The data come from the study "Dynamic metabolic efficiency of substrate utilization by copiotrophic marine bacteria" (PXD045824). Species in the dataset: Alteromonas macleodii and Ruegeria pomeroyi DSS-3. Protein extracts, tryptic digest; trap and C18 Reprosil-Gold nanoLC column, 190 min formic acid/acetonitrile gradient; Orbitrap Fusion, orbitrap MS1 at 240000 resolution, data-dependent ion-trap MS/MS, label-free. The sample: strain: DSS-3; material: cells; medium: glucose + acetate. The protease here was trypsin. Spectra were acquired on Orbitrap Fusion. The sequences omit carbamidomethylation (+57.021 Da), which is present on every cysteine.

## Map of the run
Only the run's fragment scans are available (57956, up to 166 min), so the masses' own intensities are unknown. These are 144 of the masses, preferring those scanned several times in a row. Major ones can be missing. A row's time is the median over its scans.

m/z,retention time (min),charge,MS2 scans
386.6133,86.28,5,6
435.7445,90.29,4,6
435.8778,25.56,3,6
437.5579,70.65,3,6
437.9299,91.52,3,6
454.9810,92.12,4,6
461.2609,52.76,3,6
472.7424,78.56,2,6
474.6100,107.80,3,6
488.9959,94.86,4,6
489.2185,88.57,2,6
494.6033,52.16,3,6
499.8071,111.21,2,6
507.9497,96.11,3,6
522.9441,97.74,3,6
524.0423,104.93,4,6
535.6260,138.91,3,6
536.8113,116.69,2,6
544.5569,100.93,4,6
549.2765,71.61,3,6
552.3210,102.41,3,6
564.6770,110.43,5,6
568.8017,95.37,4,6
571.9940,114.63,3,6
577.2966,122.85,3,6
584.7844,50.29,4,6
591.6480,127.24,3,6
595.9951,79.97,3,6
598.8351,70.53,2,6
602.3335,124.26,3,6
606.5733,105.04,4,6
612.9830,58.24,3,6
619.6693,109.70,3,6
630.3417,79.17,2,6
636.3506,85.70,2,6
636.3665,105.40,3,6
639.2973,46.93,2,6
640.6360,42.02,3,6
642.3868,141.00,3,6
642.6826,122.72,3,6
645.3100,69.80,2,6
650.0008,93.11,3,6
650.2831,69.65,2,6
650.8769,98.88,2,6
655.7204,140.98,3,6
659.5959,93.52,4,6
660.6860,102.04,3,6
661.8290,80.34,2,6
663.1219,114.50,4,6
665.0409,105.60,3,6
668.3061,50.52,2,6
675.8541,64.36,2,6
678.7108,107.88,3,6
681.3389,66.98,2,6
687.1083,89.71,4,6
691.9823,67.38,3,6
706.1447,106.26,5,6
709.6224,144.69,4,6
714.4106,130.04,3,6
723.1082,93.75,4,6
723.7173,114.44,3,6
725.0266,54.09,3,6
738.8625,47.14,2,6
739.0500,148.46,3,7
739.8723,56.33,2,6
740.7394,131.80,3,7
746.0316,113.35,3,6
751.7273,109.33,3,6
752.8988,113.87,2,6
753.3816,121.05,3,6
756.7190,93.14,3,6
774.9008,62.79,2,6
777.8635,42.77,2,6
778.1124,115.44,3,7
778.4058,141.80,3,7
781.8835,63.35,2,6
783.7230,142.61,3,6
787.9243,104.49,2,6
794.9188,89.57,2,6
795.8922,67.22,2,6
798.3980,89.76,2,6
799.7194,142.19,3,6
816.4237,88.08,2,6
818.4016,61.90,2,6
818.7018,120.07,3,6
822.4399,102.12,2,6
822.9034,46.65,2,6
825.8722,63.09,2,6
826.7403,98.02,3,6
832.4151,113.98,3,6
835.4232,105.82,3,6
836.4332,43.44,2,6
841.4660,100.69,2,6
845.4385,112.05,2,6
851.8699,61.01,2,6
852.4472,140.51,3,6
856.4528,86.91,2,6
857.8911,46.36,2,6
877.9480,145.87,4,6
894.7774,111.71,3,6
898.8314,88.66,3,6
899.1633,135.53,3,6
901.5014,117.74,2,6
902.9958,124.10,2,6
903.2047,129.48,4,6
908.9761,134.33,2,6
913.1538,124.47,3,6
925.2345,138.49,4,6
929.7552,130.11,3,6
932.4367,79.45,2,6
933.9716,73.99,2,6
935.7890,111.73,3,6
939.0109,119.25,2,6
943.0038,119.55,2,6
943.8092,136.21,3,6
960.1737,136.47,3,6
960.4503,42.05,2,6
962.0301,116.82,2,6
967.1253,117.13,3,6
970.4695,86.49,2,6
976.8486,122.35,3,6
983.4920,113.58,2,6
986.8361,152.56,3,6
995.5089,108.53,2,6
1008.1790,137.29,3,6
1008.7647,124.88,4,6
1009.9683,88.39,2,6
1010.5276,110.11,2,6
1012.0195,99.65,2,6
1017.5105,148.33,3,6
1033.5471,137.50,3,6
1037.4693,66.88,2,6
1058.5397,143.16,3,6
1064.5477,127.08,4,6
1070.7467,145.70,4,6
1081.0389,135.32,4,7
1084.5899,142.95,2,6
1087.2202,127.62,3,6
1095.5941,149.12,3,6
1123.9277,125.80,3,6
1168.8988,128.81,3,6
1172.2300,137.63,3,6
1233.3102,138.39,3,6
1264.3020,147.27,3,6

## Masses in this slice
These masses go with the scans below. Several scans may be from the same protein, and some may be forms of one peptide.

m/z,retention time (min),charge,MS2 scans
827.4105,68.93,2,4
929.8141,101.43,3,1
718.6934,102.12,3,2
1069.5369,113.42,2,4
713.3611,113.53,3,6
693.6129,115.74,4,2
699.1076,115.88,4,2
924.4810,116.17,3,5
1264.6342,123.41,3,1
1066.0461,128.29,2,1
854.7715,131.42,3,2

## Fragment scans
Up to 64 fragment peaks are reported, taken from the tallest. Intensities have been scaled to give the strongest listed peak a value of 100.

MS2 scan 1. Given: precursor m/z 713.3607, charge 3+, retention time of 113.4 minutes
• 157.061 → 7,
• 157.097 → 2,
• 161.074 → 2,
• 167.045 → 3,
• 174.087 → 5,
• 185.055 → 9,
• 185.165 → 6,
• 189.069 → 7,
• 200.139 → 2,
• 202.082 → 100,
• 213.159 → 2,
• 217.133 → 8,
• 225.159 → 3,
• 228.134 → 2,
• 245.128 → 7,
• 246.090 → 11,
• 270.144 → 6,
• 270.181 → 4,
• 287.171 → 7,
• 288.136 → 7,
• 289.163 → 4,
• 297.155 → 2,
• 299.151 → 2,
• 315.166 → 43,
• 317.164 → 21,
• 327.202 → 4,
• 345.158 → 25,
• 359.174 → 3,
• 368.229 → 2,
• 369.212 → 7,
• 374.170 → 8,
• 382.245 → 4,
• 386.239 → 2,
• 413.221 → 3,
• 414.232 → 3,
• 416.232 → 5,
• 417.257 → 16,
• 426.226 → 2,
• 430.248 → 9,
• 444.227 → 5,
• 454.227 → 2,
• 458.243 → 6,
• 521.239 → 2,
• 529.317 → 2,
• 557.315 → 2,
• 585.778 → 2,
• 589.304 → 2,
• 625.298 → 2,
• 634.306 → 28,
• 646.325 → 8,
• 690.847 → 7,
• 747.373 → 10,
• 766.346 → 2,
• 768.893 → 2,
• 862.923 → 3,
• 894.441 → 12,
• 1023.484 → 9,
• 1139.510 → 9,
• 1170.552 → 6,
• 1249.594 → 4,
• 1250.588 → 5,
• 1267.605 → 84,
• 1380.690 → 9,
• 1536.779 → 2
Ion assignments:
- 417.257: y3
- 589.304: y5
- 646.325: y6
- 747.373: y7
- 894.441: y8
- 1023.484: y9
- 1170.552: y10
- 585.778: y10^2+
- 1267.605: y11
- 634.306: y11^2+
- 1380.690: y12
- 690.847: y12^2+
- 1536.779: y14
- 768.893: y14^2+
- 862.923: y16^2+
- 202.082: b2
- 315.166: b3
- 414.232: b4
- 1249.594: y11-H2O
- 1250.588: y11-NH3
- 625.298: y11-H2O^2+
- 185.055: b2-NH3
- 297.155: b3-H2O
- 454.227: b5-NH3
- 174.087: a2
- 287.171: a3
- 386.239: a4
- 157.097: int(VG)
- 161.074: int(GM-CO)
- 185.165: int(LV-CO)
- 189.069: int(GM)
- 200.139: int(NL-CO)
- 213.159: int(LV)
- 217.133: int(PF-CO)
- 228.134: int(NL)
- 245.128: int(PF)
- 246.090: int(GMG)
- 270.181: int(LVG)
- 288.136: int(VGM)
- 327.202: int(NLV)
- 345.158: int(VGMG)
- 374.170: int(PFE)
- 521.239: int(PFEF)
Peptide matches:
- SNLVGMGVIPFEFTGGDNRK | 99%

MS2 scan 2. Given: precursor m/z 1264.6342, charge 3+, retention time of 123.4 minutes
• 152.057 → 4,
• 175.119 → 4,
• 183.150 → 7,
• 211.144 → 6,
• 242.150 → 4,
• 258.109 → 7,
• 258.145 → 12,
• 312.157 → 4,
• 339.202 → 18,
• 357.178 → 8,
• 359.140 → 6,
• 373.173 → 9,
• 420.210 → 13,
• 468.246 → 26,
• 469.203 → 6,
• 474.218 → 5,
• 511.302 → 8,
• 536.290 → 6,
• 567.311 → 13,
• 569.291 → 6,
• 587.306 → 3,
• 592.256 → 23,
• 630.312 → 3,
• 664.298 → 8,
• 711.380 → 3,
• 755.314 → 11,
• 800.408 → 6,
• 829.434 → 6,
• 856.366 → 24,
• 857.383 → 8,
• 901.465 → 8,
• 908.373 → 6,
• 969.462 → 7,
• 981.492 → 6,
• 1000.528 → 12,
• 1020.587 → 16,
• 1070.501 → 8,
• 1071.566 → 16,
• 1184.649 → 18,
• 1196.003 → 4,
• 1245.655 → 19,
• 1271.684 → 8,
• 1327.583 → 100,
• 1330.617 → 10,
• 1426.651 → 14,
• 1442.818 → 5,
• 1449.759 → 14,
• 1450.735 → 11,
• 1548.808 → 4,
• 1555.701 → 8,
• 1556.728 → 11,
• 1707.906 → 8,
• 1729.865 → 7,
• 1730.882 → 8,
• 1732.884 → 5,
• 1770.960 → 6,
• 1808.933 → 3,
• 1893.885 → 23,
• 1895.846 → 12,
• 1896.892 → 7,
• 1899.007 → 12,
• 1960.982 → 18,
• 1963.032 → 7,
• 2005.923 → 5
Ion assignments:
- 420.210: y4
- 592.256: y6
- 755.314: y7
- 856.366: y8
- 969.462: y9
- 1070.501: y10
- 1327.583: y12
- 664.298: y12^2+
- 1426.651: y13
- 1555.701: y14
- 1893.885: y17
- 258.145: b3
- 800.408: b8
- 901.465: b9
- 1000.528: b10
- 1071.566: b11
- 536.290: b11^2+
- 1184.649: b12
- 1271.684: b13
- 829.434: b17^2+
- 1770.960: b18
- 1899.007: b19
- 183.150: int(PL-CO)
- 211.144: int(PL)
- 242.150: int(IQ)
- 258.109: int(QE)
- 339.202: int(IQP)
- 357.178: int(QEV)
- 359.140: int(PCT)
- 373.173: int(SGLD)
- 468.246: int(PLQE)
- 567.311: int(PLQEV)
Peptide matches:
- SLGLKGDETVAISGLDTIQPLQEVPCTITYGDGSEK | 99%

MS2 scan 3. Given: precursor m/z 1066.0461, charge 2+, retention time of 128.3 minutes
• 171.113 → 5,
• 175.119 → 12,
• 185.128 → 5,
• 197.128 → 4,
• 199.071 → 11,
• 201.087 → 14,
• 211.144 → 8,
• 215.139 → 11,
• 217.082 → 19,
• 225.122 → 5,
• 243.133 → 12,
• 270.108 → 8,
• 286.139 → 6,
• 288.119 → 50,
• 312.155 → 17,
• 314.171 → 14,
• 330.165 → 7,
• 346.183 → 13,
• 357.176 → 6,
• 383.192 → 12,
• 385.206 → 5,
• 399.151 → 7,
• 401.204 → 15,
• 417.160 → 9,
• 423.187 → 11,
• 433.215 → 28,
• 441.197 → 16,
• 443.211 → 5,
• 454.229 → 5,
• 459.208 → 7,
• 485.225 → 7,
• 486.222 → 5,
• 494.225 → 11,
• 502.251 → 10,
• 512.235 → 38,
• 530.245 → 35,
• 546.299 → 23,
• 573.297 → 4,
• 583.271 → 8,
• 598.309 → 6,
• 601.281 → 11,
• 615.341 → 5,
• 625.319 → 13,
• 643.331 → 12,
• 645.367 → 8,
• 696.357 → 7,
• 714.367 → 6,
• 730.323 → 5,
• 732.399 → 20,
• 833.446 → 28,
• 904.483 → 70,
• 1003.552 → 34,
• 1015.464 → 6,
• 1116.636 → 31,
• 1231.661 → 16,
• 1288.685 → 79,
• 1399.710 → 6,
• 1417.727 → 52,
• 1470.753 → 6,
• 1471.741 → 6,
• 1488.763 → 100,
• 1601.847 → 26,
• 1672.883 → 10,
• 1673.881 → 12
Ion assignments:
- 175.119: y1
- 346.183: y3
- 433.215: y4
- 546.299: y5
- 645.367: y6
- 732.399: y7
- 833.446: y8
- 904.483: y9
- 1003.552: y10
- 1116.636: y11
- 1231.661: y12
- 1288.685: y13
- 1417.727: y14
- 1488.763: y15
- 1601.847: y16
- 1672.883: y17
- 243.133: b2
- 330.165: b3
- 459.208: b4
- 530.245: b5
- 643.331: b6
- 714.367: b7
- 1015.464: b10
- 1470.753: y15-H2O
- 1471.741: y15-NH3
- 225.122: b2-H2O
- 312.155: b3-H2O
- 441.197: b4-H2O
- 512.235: b5-H2O
- 625.319: b6-H2O
- 696.357: b7-H2O
- 215.139: a2
- 502.251: a5
- 171.113: int(VA)
- 185.128: int(AI)
- 199.071: int(SE-H2O)
- 201.087: int(EA)
- 217.082: int(SE)
- 270.108: int(SEA-H2O)
- 286.139: int(GDL)
- 288.119: int(SEA)
- 314.171: int(EAI)
- 385.206: int(EAIA)
- 401.204: int(LSEA)
- 1673.881: y17 isotope
Peptide matches:
- ELSEAIAEGDLVATSVLSGNR | 50%
- EISEAIAEGDLVATSVLSGNR | 50%

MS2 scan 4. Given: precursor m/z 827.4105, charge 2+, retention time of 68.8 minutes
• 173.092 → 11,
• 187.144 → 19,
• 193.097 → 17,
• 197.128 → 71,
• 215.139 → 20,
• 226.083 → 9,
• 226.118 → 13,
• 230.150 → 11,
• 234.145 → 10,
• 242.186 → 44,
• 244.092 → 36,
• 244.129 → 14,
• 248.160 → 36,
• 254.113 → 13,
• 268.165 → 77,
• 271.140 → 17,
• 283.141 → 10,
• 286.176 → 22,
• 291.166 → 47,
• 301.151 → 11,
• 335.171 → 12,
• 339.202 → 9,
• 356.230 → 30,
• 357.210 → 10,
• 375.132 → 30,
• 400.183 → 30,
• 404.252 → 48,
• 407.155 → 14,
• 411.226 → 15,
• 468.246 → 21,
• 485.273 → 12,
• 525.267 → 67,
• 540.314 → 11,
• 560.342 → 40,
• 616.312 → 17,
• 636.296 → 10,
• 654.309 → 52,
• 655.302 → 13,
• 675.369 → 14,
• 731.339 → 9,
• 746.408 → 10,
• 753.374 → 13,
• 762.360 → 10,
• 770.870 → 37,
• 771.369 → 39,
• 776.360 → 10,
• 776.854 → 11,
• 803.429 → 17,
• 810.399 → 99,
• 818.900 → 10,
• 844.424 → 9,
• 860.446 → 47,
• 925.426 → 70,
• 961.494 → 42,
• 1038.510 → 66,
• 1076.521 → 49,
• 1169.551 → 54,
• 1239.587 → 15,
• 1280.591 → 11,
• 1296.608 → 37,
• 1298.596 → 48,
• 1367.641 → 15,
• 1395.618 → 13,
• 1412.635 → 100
Ion assignments:
- 248.160: y2
- 411.226: y3
- 468.246: y4
- 525.267: y5
- 654.309: y6
- 753.374: y7
- 810.399: y8
- 925.426: y9
- 1038.510: y10
- 1169.551: y11
- 1298.596: y12
- 1412.635: y13
- 770.870: y14^2+
- 242.186: b2
- 356.230: b3
- 485.273: b4
- 616.312: b5
- 844.424: b7
- 230.150: y2-H2O
- 636.296: y6-H2O
- 1280.591: y12-H2O
- 1395.618: y13-NH3
- 762.360: y14-NH3^2+
- 339.202: b3-NH3
- 818.900: parent-NH3^2+
- 226.083: int(NE-H2O)
- 244.092: int(NE)
- 375.132: int(NEM)
- 407.155: int(EGGY)
- 771.369: y14^2+ isotope
Peptide matches:
- IKNEMLDGVEGGYTK | 99%
Further peaks fit a co-eluting peptide: LTAAGYDTGGADGVIGSK (2+), giving b2 215.139, y2 234.145, b3 286.176, y3 291.166, y4 404.252, y6 560.342, y7 675.369, y8 746.408, y9 803.429, y10 860.446, y11 961.494, y12 1076.521, y13 1239.587, y14 1296.608, y15 1367.641

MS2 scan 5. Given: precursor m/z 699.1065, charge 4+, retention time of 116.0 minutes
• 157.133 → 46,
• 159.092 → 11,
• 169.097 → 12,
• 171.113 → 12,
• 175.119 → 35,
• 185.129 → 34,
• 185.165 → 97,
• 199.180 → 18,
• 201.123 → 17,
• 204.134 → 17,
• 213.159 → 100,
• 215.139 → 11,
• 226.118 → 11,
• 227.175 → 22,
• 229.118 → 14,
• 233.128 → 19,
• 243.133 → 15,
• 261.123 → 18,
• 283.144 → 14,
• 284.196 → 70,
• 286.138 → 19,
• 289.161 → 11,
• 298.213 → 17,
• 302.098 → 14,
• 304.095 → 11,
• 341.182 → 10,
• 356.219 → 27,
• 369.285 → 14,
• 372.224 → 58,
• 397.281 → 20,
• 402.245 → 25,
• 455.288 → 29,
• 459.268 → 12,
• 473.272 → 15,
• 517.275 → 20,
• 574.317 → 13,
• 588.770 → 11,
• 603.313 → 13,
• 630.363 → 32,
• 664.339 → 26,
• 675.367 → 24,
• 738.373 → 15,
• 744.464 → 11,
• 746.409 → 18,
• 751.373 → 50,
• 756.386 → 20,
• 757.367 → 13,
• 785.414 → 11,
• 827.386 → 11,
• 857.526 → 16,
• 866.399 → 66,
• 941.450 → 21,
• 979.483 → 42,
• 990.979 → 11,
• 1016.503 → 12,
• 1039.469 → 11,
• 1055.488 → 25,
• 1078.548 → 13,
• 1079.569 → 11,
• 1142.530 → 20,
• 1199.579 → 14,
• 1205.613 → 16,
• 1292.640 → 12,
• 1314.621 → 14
Ion assignments:
- 204.134: y2
- 372.224: y4
- 473.272: y5
- 574.317: y6
- 675.367: y7
- 746.409: y8
- 1205.613: y13
- 603.313: y13^2+
- 1292.640: y14
- 941.450: y19^2+
- 990.979: y20^2+
- 1142.530: y23^2+
- 213.159: b2
- 284.196: b3
- 397.281: b4
- 185.165: a2
- 369.285: a4
- 226.118: int(PAG)
- 286.138: int(LGD)
- 298.213: int(LAI)
- 304.095: int(GDM)
Peptide matches:
- VLAILGDMVTTDHISPAGSFATTTPAGK + a sodium ion in place of a proton (+21.982 Da) (site open) | 90%

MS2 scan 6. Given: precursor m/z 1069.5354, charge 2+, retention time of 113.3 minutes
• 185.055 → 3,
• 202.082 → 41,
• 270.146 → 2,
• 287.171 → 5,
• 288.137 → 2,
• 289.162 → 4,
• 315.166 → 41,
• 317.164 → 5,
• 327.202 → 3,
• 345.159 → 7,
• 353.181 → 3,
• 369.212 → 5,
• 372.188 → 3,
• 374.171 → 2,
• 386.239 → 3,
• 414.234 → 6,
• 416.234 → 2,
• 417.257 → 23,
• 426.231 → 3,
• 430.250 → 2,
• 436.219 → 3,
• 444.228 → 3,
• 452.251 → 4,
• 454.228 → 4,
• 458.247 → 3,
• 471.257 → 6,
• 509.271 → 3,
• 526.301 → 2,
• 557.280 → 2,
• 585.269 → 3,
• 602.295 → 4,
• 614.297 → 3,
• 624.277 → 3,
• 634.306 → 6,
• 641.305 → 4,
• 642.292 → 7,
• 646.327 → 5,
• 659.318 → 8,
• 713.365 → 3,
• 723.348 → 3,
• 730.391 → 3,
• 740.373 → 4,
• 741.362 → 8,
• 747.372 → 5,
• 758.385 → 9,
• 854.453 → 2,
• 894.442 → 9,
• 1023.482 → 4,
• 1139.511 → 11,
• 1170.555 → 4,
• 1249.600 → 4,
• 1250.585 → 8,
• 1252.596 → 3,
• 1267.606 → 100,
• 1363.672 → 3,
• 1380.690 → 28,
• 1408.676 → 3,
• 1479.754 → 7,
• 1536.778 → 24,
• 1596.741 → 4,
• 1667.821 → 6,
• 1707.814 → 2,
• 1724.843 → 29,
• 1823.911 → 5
The same neutral mass as scan 1, in a different charge state and at about the same time. The peaks in common include scan 1's y7, y8, y9, y10, y11, y11^2+, y12 and y14.
Ion assignments:
- 417.257: y3
- 646.327: y6
- 747.372: y7
- 894.442: y8
- 1023.482: y9
- 1170.555: y10
- 1267.606: y11
- 634.306: y11^2+
- 1380.690: y12
- 1479.754: y13
- 1536.778: y14
- 1667.821: y15
- 1724.843: y16
- 1823.911: y17
- 202.082: b2
- 315.166: b3
- 414.234: b4
- 471.257: b5
- 602.295: b6
- 659.318: b7
- 758.385: b8
- 1249.600: y11-H2O
- 1250.585: y11-NH3
- 1363.672: y12-NH3
- 1707.814: y16-NH3
- 185.055: b2-NH3
- 454.228: b5-NH3
- 585.269: b6-NH3
- 641.305: b7-H2O
- 642.292: b7-NH3
- 741.362: b8-NH3
- 287.171: a3
- 386.239: a4
- 730.391: a8
- 288.137: int(VGM)
- 327.202: int(NLV)
- 345.159: int(VGMG)
- 374.171: int(PFE)
Peptide matches:
- SNLVGMGVIPFEFTGGDNRK | 99%

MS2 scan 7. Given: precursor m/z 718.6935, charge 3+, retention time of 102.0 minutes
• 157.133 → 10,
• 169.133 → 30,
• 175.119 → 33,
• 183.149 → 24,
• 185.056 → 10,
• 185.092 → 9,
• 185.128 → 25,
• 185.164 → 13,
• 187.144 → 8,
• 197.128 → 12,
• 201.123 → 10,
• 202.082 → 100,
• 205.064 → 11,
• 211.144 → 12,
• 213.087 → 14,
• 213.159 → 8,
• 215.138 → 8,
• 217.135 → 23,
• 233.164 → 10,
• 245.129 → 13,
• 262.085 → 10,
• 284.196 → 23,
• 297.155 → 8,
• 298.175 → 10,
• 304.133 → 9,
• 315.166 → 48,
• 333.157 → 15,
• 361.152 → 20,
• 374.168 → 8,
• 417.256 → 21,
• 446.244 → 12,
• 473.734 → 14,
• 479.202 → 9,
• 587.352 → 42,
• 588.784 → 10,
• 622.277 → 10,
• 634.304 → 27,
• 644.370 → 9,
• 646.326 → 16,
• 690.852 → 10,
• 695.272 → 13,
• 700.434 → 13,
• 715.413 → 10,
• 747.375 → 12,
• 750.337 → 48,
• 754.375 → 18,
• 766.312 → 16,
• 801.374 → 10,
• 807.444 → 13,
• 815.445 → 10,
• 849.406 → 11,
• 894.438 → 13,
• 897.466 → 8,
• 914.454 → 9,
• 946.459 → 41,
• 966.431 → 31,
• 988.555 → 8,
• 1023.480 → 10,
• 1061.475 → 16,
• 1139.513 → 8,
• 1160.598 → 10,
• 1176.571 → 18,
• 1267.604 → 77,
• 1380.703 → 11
Against scan 1, this peptide measures about 16.00 Da heavier. Shared peaks include scan 1's y6, y7, y8, y9, y11, y11^2+, y12 and y12^2+.
Ion assignments:
- 417.256: y3
- 646.326: y6
- 747.375: y7
- 894.438: y8
- 1023.480: y9
- 1267.604: y11
- 634.304: y11^2+
- 1380.703: y12
- 690.852: y12^2+
- 202.082: b2
- 315.166: b3
- 185.056: b2-NH3
- 297.155: b3-H2O
- 262.085: int(GM[+15.9949]G)
- 304.133: int(VGM[+15.9949])
- 361.152: int(VGM[+15.9949]G)
- 374.168: int(PFE)
Peptide matches:
- SNLVGM[+15.9949]GVIPFEFTGGDNRK | 90%

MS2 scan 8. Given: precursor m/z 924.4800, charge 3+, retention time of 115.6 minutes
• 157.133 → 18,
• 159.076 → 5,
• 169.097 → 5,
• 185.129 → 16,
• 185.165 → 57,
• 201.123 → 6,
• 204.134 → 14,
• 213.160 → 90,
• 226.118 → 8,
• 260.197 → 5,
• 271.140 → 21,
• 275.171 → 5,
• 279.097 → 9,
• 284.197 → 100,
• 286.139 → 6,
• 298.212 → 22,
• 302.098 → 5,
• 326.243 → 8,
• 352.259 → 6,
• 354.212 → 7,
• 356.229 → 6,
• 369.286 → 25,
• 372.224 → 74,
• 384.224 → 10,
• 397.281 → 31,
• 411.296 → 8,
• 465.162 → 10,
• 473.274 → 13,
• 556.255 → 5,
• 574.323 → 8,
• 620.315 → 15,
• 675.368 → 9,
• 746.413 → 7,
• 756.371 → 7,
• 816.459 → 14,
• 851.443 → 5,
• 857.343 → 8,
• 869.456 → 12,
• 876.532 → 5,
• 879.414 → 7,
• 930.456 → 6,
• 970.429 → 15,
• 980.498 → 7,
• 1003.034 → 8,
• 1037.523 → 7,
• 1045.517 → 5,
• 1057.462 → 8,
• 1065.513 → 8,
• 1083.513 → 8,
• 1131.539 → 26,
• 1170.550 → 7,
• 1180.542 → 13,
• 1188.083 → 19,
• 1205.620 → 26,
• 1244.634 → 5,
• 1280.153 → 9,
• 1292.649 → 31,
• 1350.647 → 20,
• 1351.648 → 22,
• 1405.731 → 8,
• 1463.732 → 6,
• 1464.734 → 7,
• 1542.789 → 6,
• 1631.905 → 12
Compared with scan 5, the neutral mass is about 21.98 Da lighter. Recurring here: that scan's b4, y2, y4, y5, y6, y7, y13 and y14. Shifted by that mass, divided by the ion's charge: that scan's y19^2+ to 930.456, y23^2+ to 1131.539.
Ion assignments:
- 204.134: y2
- 275.171: y3
- 372.224: y4
- 473.274: y5
- 574.323: y6
- 675.368: y7
- 980.498: y10
- 1037.523: y11
- 1205.620: y13
- 1292.649: y14
- 1405.731: y15
- 1542.789: y16
- 930.456: y19^2+
- 1045.517: y21^2+
- 1131.539: y23^2+
- 1188.083: y24^2+
- 1244.634: y25^2+
- 1280.153: y26^2+
- 213.160: b2
- 284.197: b3
- 397.281: b4
- 354.212: y4-H2O
- 185.165: a2
- 369.286: a4
- 157.133: int(LA-CO)
- 169.097: int(PA)
- 185.129: int(LA)
- 226.118: int(PAG)
- 286.139: int(LGD)
- 298.212: int(LAI)
- 411.296: int(LAIL)
Peptide matches:
- VLAILGDMVTTDHISPAGSFATTTPAGK | 99%
Further peaks fit a co-eluting peptide: VTIGCGPAIYDADASTVASSQPSELETVKNNFLIK (4+), giving b2 201.123, y2 260.197, b8 756.371, b9 869.456, y7 876.532, y14 1631.905

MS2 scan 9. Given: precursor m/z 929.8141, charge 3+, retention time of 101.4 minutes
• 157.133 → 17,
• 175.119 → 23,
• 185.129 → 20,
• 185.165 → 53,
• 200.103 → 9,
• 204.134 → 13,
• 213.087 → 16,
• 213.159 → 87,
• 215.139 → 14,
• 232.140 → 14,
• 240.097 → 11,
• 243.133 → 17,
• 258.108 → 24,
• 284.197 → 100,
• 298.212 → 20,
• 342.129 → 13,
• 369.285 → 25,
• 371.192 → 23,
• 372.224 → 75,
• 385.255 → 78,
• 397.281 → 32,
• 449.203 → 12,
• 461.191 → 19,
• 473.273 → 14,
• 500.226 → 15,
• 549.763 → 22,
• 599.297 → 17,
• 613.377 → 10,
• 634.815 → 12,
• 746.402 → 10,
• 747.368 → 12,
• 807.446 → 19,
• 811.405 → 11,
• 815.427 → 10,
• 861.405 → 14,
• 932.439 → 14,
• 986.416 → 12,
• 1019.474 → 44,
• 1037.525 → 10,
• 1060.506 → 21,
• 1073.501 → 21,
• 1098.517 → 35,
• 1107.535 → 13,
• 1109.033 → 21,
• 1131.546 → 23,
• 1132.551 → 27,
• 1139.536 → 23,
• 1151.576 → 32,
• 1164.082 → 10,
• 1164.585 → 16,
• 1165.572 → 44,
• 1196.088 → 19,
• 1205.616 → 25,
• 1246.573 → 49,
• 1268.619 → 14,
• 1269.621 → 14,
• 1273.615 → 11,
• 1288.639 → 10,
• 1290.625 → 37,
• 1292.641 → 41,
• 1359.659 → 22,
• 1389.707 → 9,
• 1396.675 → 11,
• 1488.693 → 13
Compared with scan 8, the neutral mass is about 16.00 Da heavier. The peaks in common include that scan's b3, b4, y2, y4, y5, y11, y13 and y14. Moved by the same mass, divided by the ion's charge: scan 8's y23^2+ to 1139.536.
Ion assignments:
- 204.134: y2
- 372.224: y4
- 473.273: y5
- 746.402: y8
- 1037.525: y11
- 1205.616: y13
- 1292.641: y14
- 1139.536: y23^2+
- 213.159: b2
- 284.197: b3
- 397.281: b4
- 1107.535: y23-CH4SO^2+
- 185.165: a2
- 369.285: a4
- 298.212: int(LAI)
- 371.192: int(TTPA)
- 449.203: int(M[+15.9949]VTT)
Peptide matches:
- VLAILGDM[+15.9949]VTTDHISPAGSFATTTPAGK | 90%
Further peaks fit a co-eluting peptide: AASRPVNDSAEVAQVGTISANGESEIGR (3+), giving y1 175.119, y2 232.140, y7 747.368, b8 811.405, y8 861.405, y9 932.439, y10 1019.474, b11 1098.517, y11 1132.551, b13 1268.619, y13 1290.625, b14 1396.675

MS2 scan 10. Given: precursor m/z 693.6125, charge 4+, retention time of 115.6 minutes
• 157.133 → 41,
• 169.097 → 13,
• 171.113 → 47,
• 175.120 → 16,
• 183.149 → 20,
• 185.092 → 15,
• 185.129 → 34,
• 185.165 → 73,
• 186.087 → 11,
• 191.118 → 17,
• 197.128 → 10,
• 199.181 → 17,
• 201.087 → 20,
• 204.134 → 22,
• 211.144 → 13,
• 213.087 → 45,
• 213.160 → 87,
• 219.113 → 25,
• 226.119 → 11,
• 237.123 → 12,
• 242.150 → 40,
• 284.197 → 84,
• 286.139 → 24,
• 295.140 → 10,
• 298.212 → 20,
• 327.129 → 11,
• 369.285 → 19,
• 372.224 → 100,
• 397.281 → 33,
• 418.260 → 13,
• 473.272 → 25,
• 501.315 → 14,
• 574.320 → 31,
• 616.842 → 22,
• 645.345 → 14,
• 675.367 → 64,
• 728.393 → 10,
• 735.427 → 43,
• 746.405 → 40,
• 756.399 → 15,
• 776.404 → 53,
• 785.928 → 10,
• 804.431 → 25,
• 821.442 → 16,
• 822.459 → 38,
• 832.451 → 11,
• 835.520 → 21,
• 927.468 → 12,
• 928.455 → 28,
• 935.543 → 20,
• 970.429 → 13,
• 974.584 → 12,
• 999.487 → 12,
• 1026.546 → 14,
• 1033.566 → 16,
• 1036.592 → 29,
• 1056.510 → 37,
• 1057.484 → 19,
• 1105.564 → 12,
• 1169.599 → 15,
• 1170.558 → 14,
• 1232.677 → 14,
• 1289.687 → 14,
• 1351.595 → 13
Same neutral mass as scan 8, in a different charge state and at about the same time. The peaks in common include that scan's b2, b3, b4, y2, y4, y5, y6 and y7.
Ion assignments:
- 204.134: y2
- 372.224: y4
- 473.272: y5
- 574.320: y6
- 675.367: y7
- 746.405: y8
- 213.160: b2
- 284.197: b3
- 397.281: b4
- 728.393: y8-H2O
- 185.165: a2
- 369.285: a4
- 226.119: int(PAG)
- 286.139: int(LGD)
- 298.212: int(LAI)
Peptide matches:
- VLAILGDMVTTDHISPAGSFATTTPAGK | 90%

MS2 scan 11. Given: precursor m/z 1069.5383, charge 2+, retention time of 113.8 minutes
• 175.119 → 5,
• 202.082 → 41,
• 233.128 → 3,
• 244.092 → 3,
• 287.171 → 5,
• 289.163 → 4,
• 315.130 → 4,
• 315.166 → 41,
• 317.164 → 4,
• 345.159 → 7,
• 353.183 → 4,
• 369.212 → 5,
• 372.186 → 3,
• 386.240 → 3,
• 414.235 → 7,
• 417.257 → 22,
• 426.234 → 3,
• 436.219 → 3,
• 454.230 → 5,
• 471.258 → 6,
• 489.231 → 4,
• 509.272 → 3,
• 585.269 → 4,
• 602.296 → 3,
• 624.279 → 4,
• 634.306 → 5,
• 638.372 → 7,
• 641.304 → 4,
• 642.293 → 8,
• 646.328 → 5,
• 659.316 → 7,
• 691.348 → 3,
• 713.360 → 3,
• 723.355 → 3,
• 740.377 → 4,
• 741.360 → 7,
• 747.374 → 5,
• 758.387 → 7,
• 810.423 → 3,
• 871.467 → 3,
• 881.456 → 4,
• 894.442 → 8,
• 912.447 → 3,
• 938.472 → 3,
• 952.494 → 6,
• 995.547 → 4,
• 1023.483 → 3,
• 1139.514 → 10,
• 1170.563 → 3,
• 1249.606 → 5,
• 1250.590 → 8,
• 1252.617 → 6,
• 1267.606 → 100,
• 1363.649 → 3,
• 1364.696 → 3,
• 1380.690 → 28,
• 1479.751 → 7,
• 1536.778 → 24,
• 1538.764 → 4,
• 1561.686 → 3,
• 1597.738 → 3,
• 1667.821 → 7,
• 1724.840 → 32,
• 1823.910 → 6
The same neutral mass as scan 1, at another charge and at about the same time. Shared peaks include that scan's y7, y8, y9, y10, y11, y11^2+, y12 and y14.
Ion assignments:
- 417.257: y3
- 646.328: y6
- 747.374: y7
- 894.442: y8
- 1023.483: y9
- 1170.563: y10
- 1267.606: y11
- 634.306: y11^2+
- 1380.690: y12
- 1479.751: y13
- 740.377: y13^2+
- 1536.778: y14
- 1667.821: y15
- 1724.840: y16
- 1823.910: y17
- 202.082: b2
- 315.166: b3
- 414.235: b4
- 471.258: b5
- 602.296: b6
- 659.316: b7
- 758.387: b8
- 871.467: b9
- 1249.606: y11-H2O
- 1250.590: y11-NH3
- 454.230: b5-NH3
- 585.269: b6-NH3
- 641.304: b7-H2O
- 642.293: b7-NH3
- 741.360: b8-NH3
- 287.171: a3
- 386.240: a4
- 345.159: int(VGMG)
Peptide matches:
- SNLVGMGVIPFEFTGGDNRK | 99%
Further peaks fit a co-eluting peptide: QDAPELIDSHASDAQPYLDALAAGDHALAAR (3+), giving y1 175.119, b2 244.092, b3 315.130, y6 638.372, y8 810.423, y9 881.456, y10 952.494

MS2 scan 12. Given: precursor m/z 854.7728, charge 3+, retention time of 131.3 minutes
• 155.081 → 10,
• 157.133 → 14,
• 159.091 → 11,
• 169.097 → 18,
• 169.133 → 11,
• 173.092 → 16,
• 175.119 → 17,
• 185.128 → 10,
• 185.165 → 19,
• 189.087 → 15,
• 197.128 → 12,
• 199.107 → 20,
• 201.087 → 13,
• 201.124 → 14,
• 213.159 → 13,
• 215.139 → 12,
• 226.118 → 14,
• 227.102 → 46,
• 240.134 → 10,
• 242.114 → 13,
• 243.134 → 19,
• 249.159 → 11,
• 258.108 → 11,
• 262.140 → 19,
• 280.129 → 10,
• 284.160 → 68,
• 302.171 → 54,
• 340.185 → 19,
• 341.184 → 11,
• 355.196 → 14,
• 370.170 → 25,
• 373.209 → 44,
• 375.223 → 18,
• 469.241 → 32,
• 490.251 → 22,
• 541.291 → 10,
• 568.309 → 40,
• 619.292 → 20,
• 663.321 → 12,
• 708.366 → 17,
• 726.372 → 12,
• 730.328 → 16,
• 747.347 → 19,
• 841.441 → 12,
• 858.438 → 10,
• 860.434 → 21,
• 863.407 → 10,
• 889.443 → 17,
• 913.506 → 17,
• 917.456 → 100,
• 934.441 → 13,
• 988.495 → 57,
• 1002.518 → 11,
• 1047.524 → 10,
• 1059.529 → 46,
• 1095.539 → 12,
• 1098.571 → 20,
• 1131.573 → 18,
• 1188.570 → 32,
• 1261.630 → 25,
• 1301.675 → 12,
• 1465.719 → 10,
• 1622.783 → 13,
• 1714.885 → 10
Ion assignments:
- 262.140: y2
- 375.223: y3
- 490.251: y4
- 619.292: y5
- 747.347: y6
- 860.434: y7
- 917.456: y8
- 988.495: y9
- 1059.529: y10
- 1188.570: y11
- 1301.675: y12
- 1622.783: y15
- 1095.539: y21^2+
- 189.087: b2
- 302.171: b3
- 373.209: b4
- 841.441: b9
- 1098.571: b12
- 1261.630: b13
- 730.328: y6-NH3
- 284.160: b3-H2O
- 355.196: b4-H2O
- 155.081: int(PG)
- 157.133: int(LA-CO)
- 169.097: int(AP)
- 173.092: int(EA-CO)
- 185.128: int(LA)
- 201.087: int(EA)
- 201.124: int(SL)
- 215.139: int(LE-CO)
- 226.118: int(APG)
- 242.114: int(PGS)
- 243.134: int(LE)
- 258.108: int(QE)
- 370.170: int(PGSQ)
- 469.241: int(PGSQV)
- 568.309: int(PGSQVV)
Peptide matches:
- TSLAPGSQVVSAYLEAAGLQEDLDK | 99%

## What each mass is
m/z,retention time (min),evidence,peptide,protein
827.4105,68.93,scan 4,IKNEMLDGVEGGYTK,acnA
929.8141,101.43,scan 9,VLAILGDM[+15.9949]VTTDHISPAGSFATTTPAGK,acnA
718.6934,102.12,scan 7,SNLVGM[+15.9949]GVIPFEFTGGDNRK,acnA
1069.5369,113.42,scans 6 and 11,SNLVGMGVIPFEFTGGDNRK,acnA
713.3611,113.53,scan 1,SNLVGMGVIPFEFTGGDNRK,acnA
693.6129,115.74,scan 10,VLAILGDMVTTDHISPAGSFATTTPAGK,acnA
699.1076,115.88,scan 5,"VLAILGDMVTTDHISPAGSFATTTPAGK plus a sodium ion in place of a proton (+21.982 Da), site not determined",acnA
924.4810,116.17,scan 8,VLAILGDMVTTDHISPAGSFATTTPAGK,acnA
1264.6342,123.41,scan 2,SLGLKGDETVAISGLDTIQPLQEVPCTITYGDGSEK,acnA
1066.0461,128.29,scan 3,ELSEAIAEGDLVATSVLSGNR (I or L uncertain),acnA
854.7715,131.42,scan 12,TSLAPGSQVVSAYLEAAGLQEDLDK,acnA

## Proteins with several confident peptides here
- Scans 1, 2, 3, 4, 5, 6, 7, 8, 9, 10, 11 and 12: 6 peptides of Aconitate hydratase (acnA, Q5LR20). These scans cover residues 470-494, 517-537, 668-695, 730-744 and 807-862 of its 896 residues.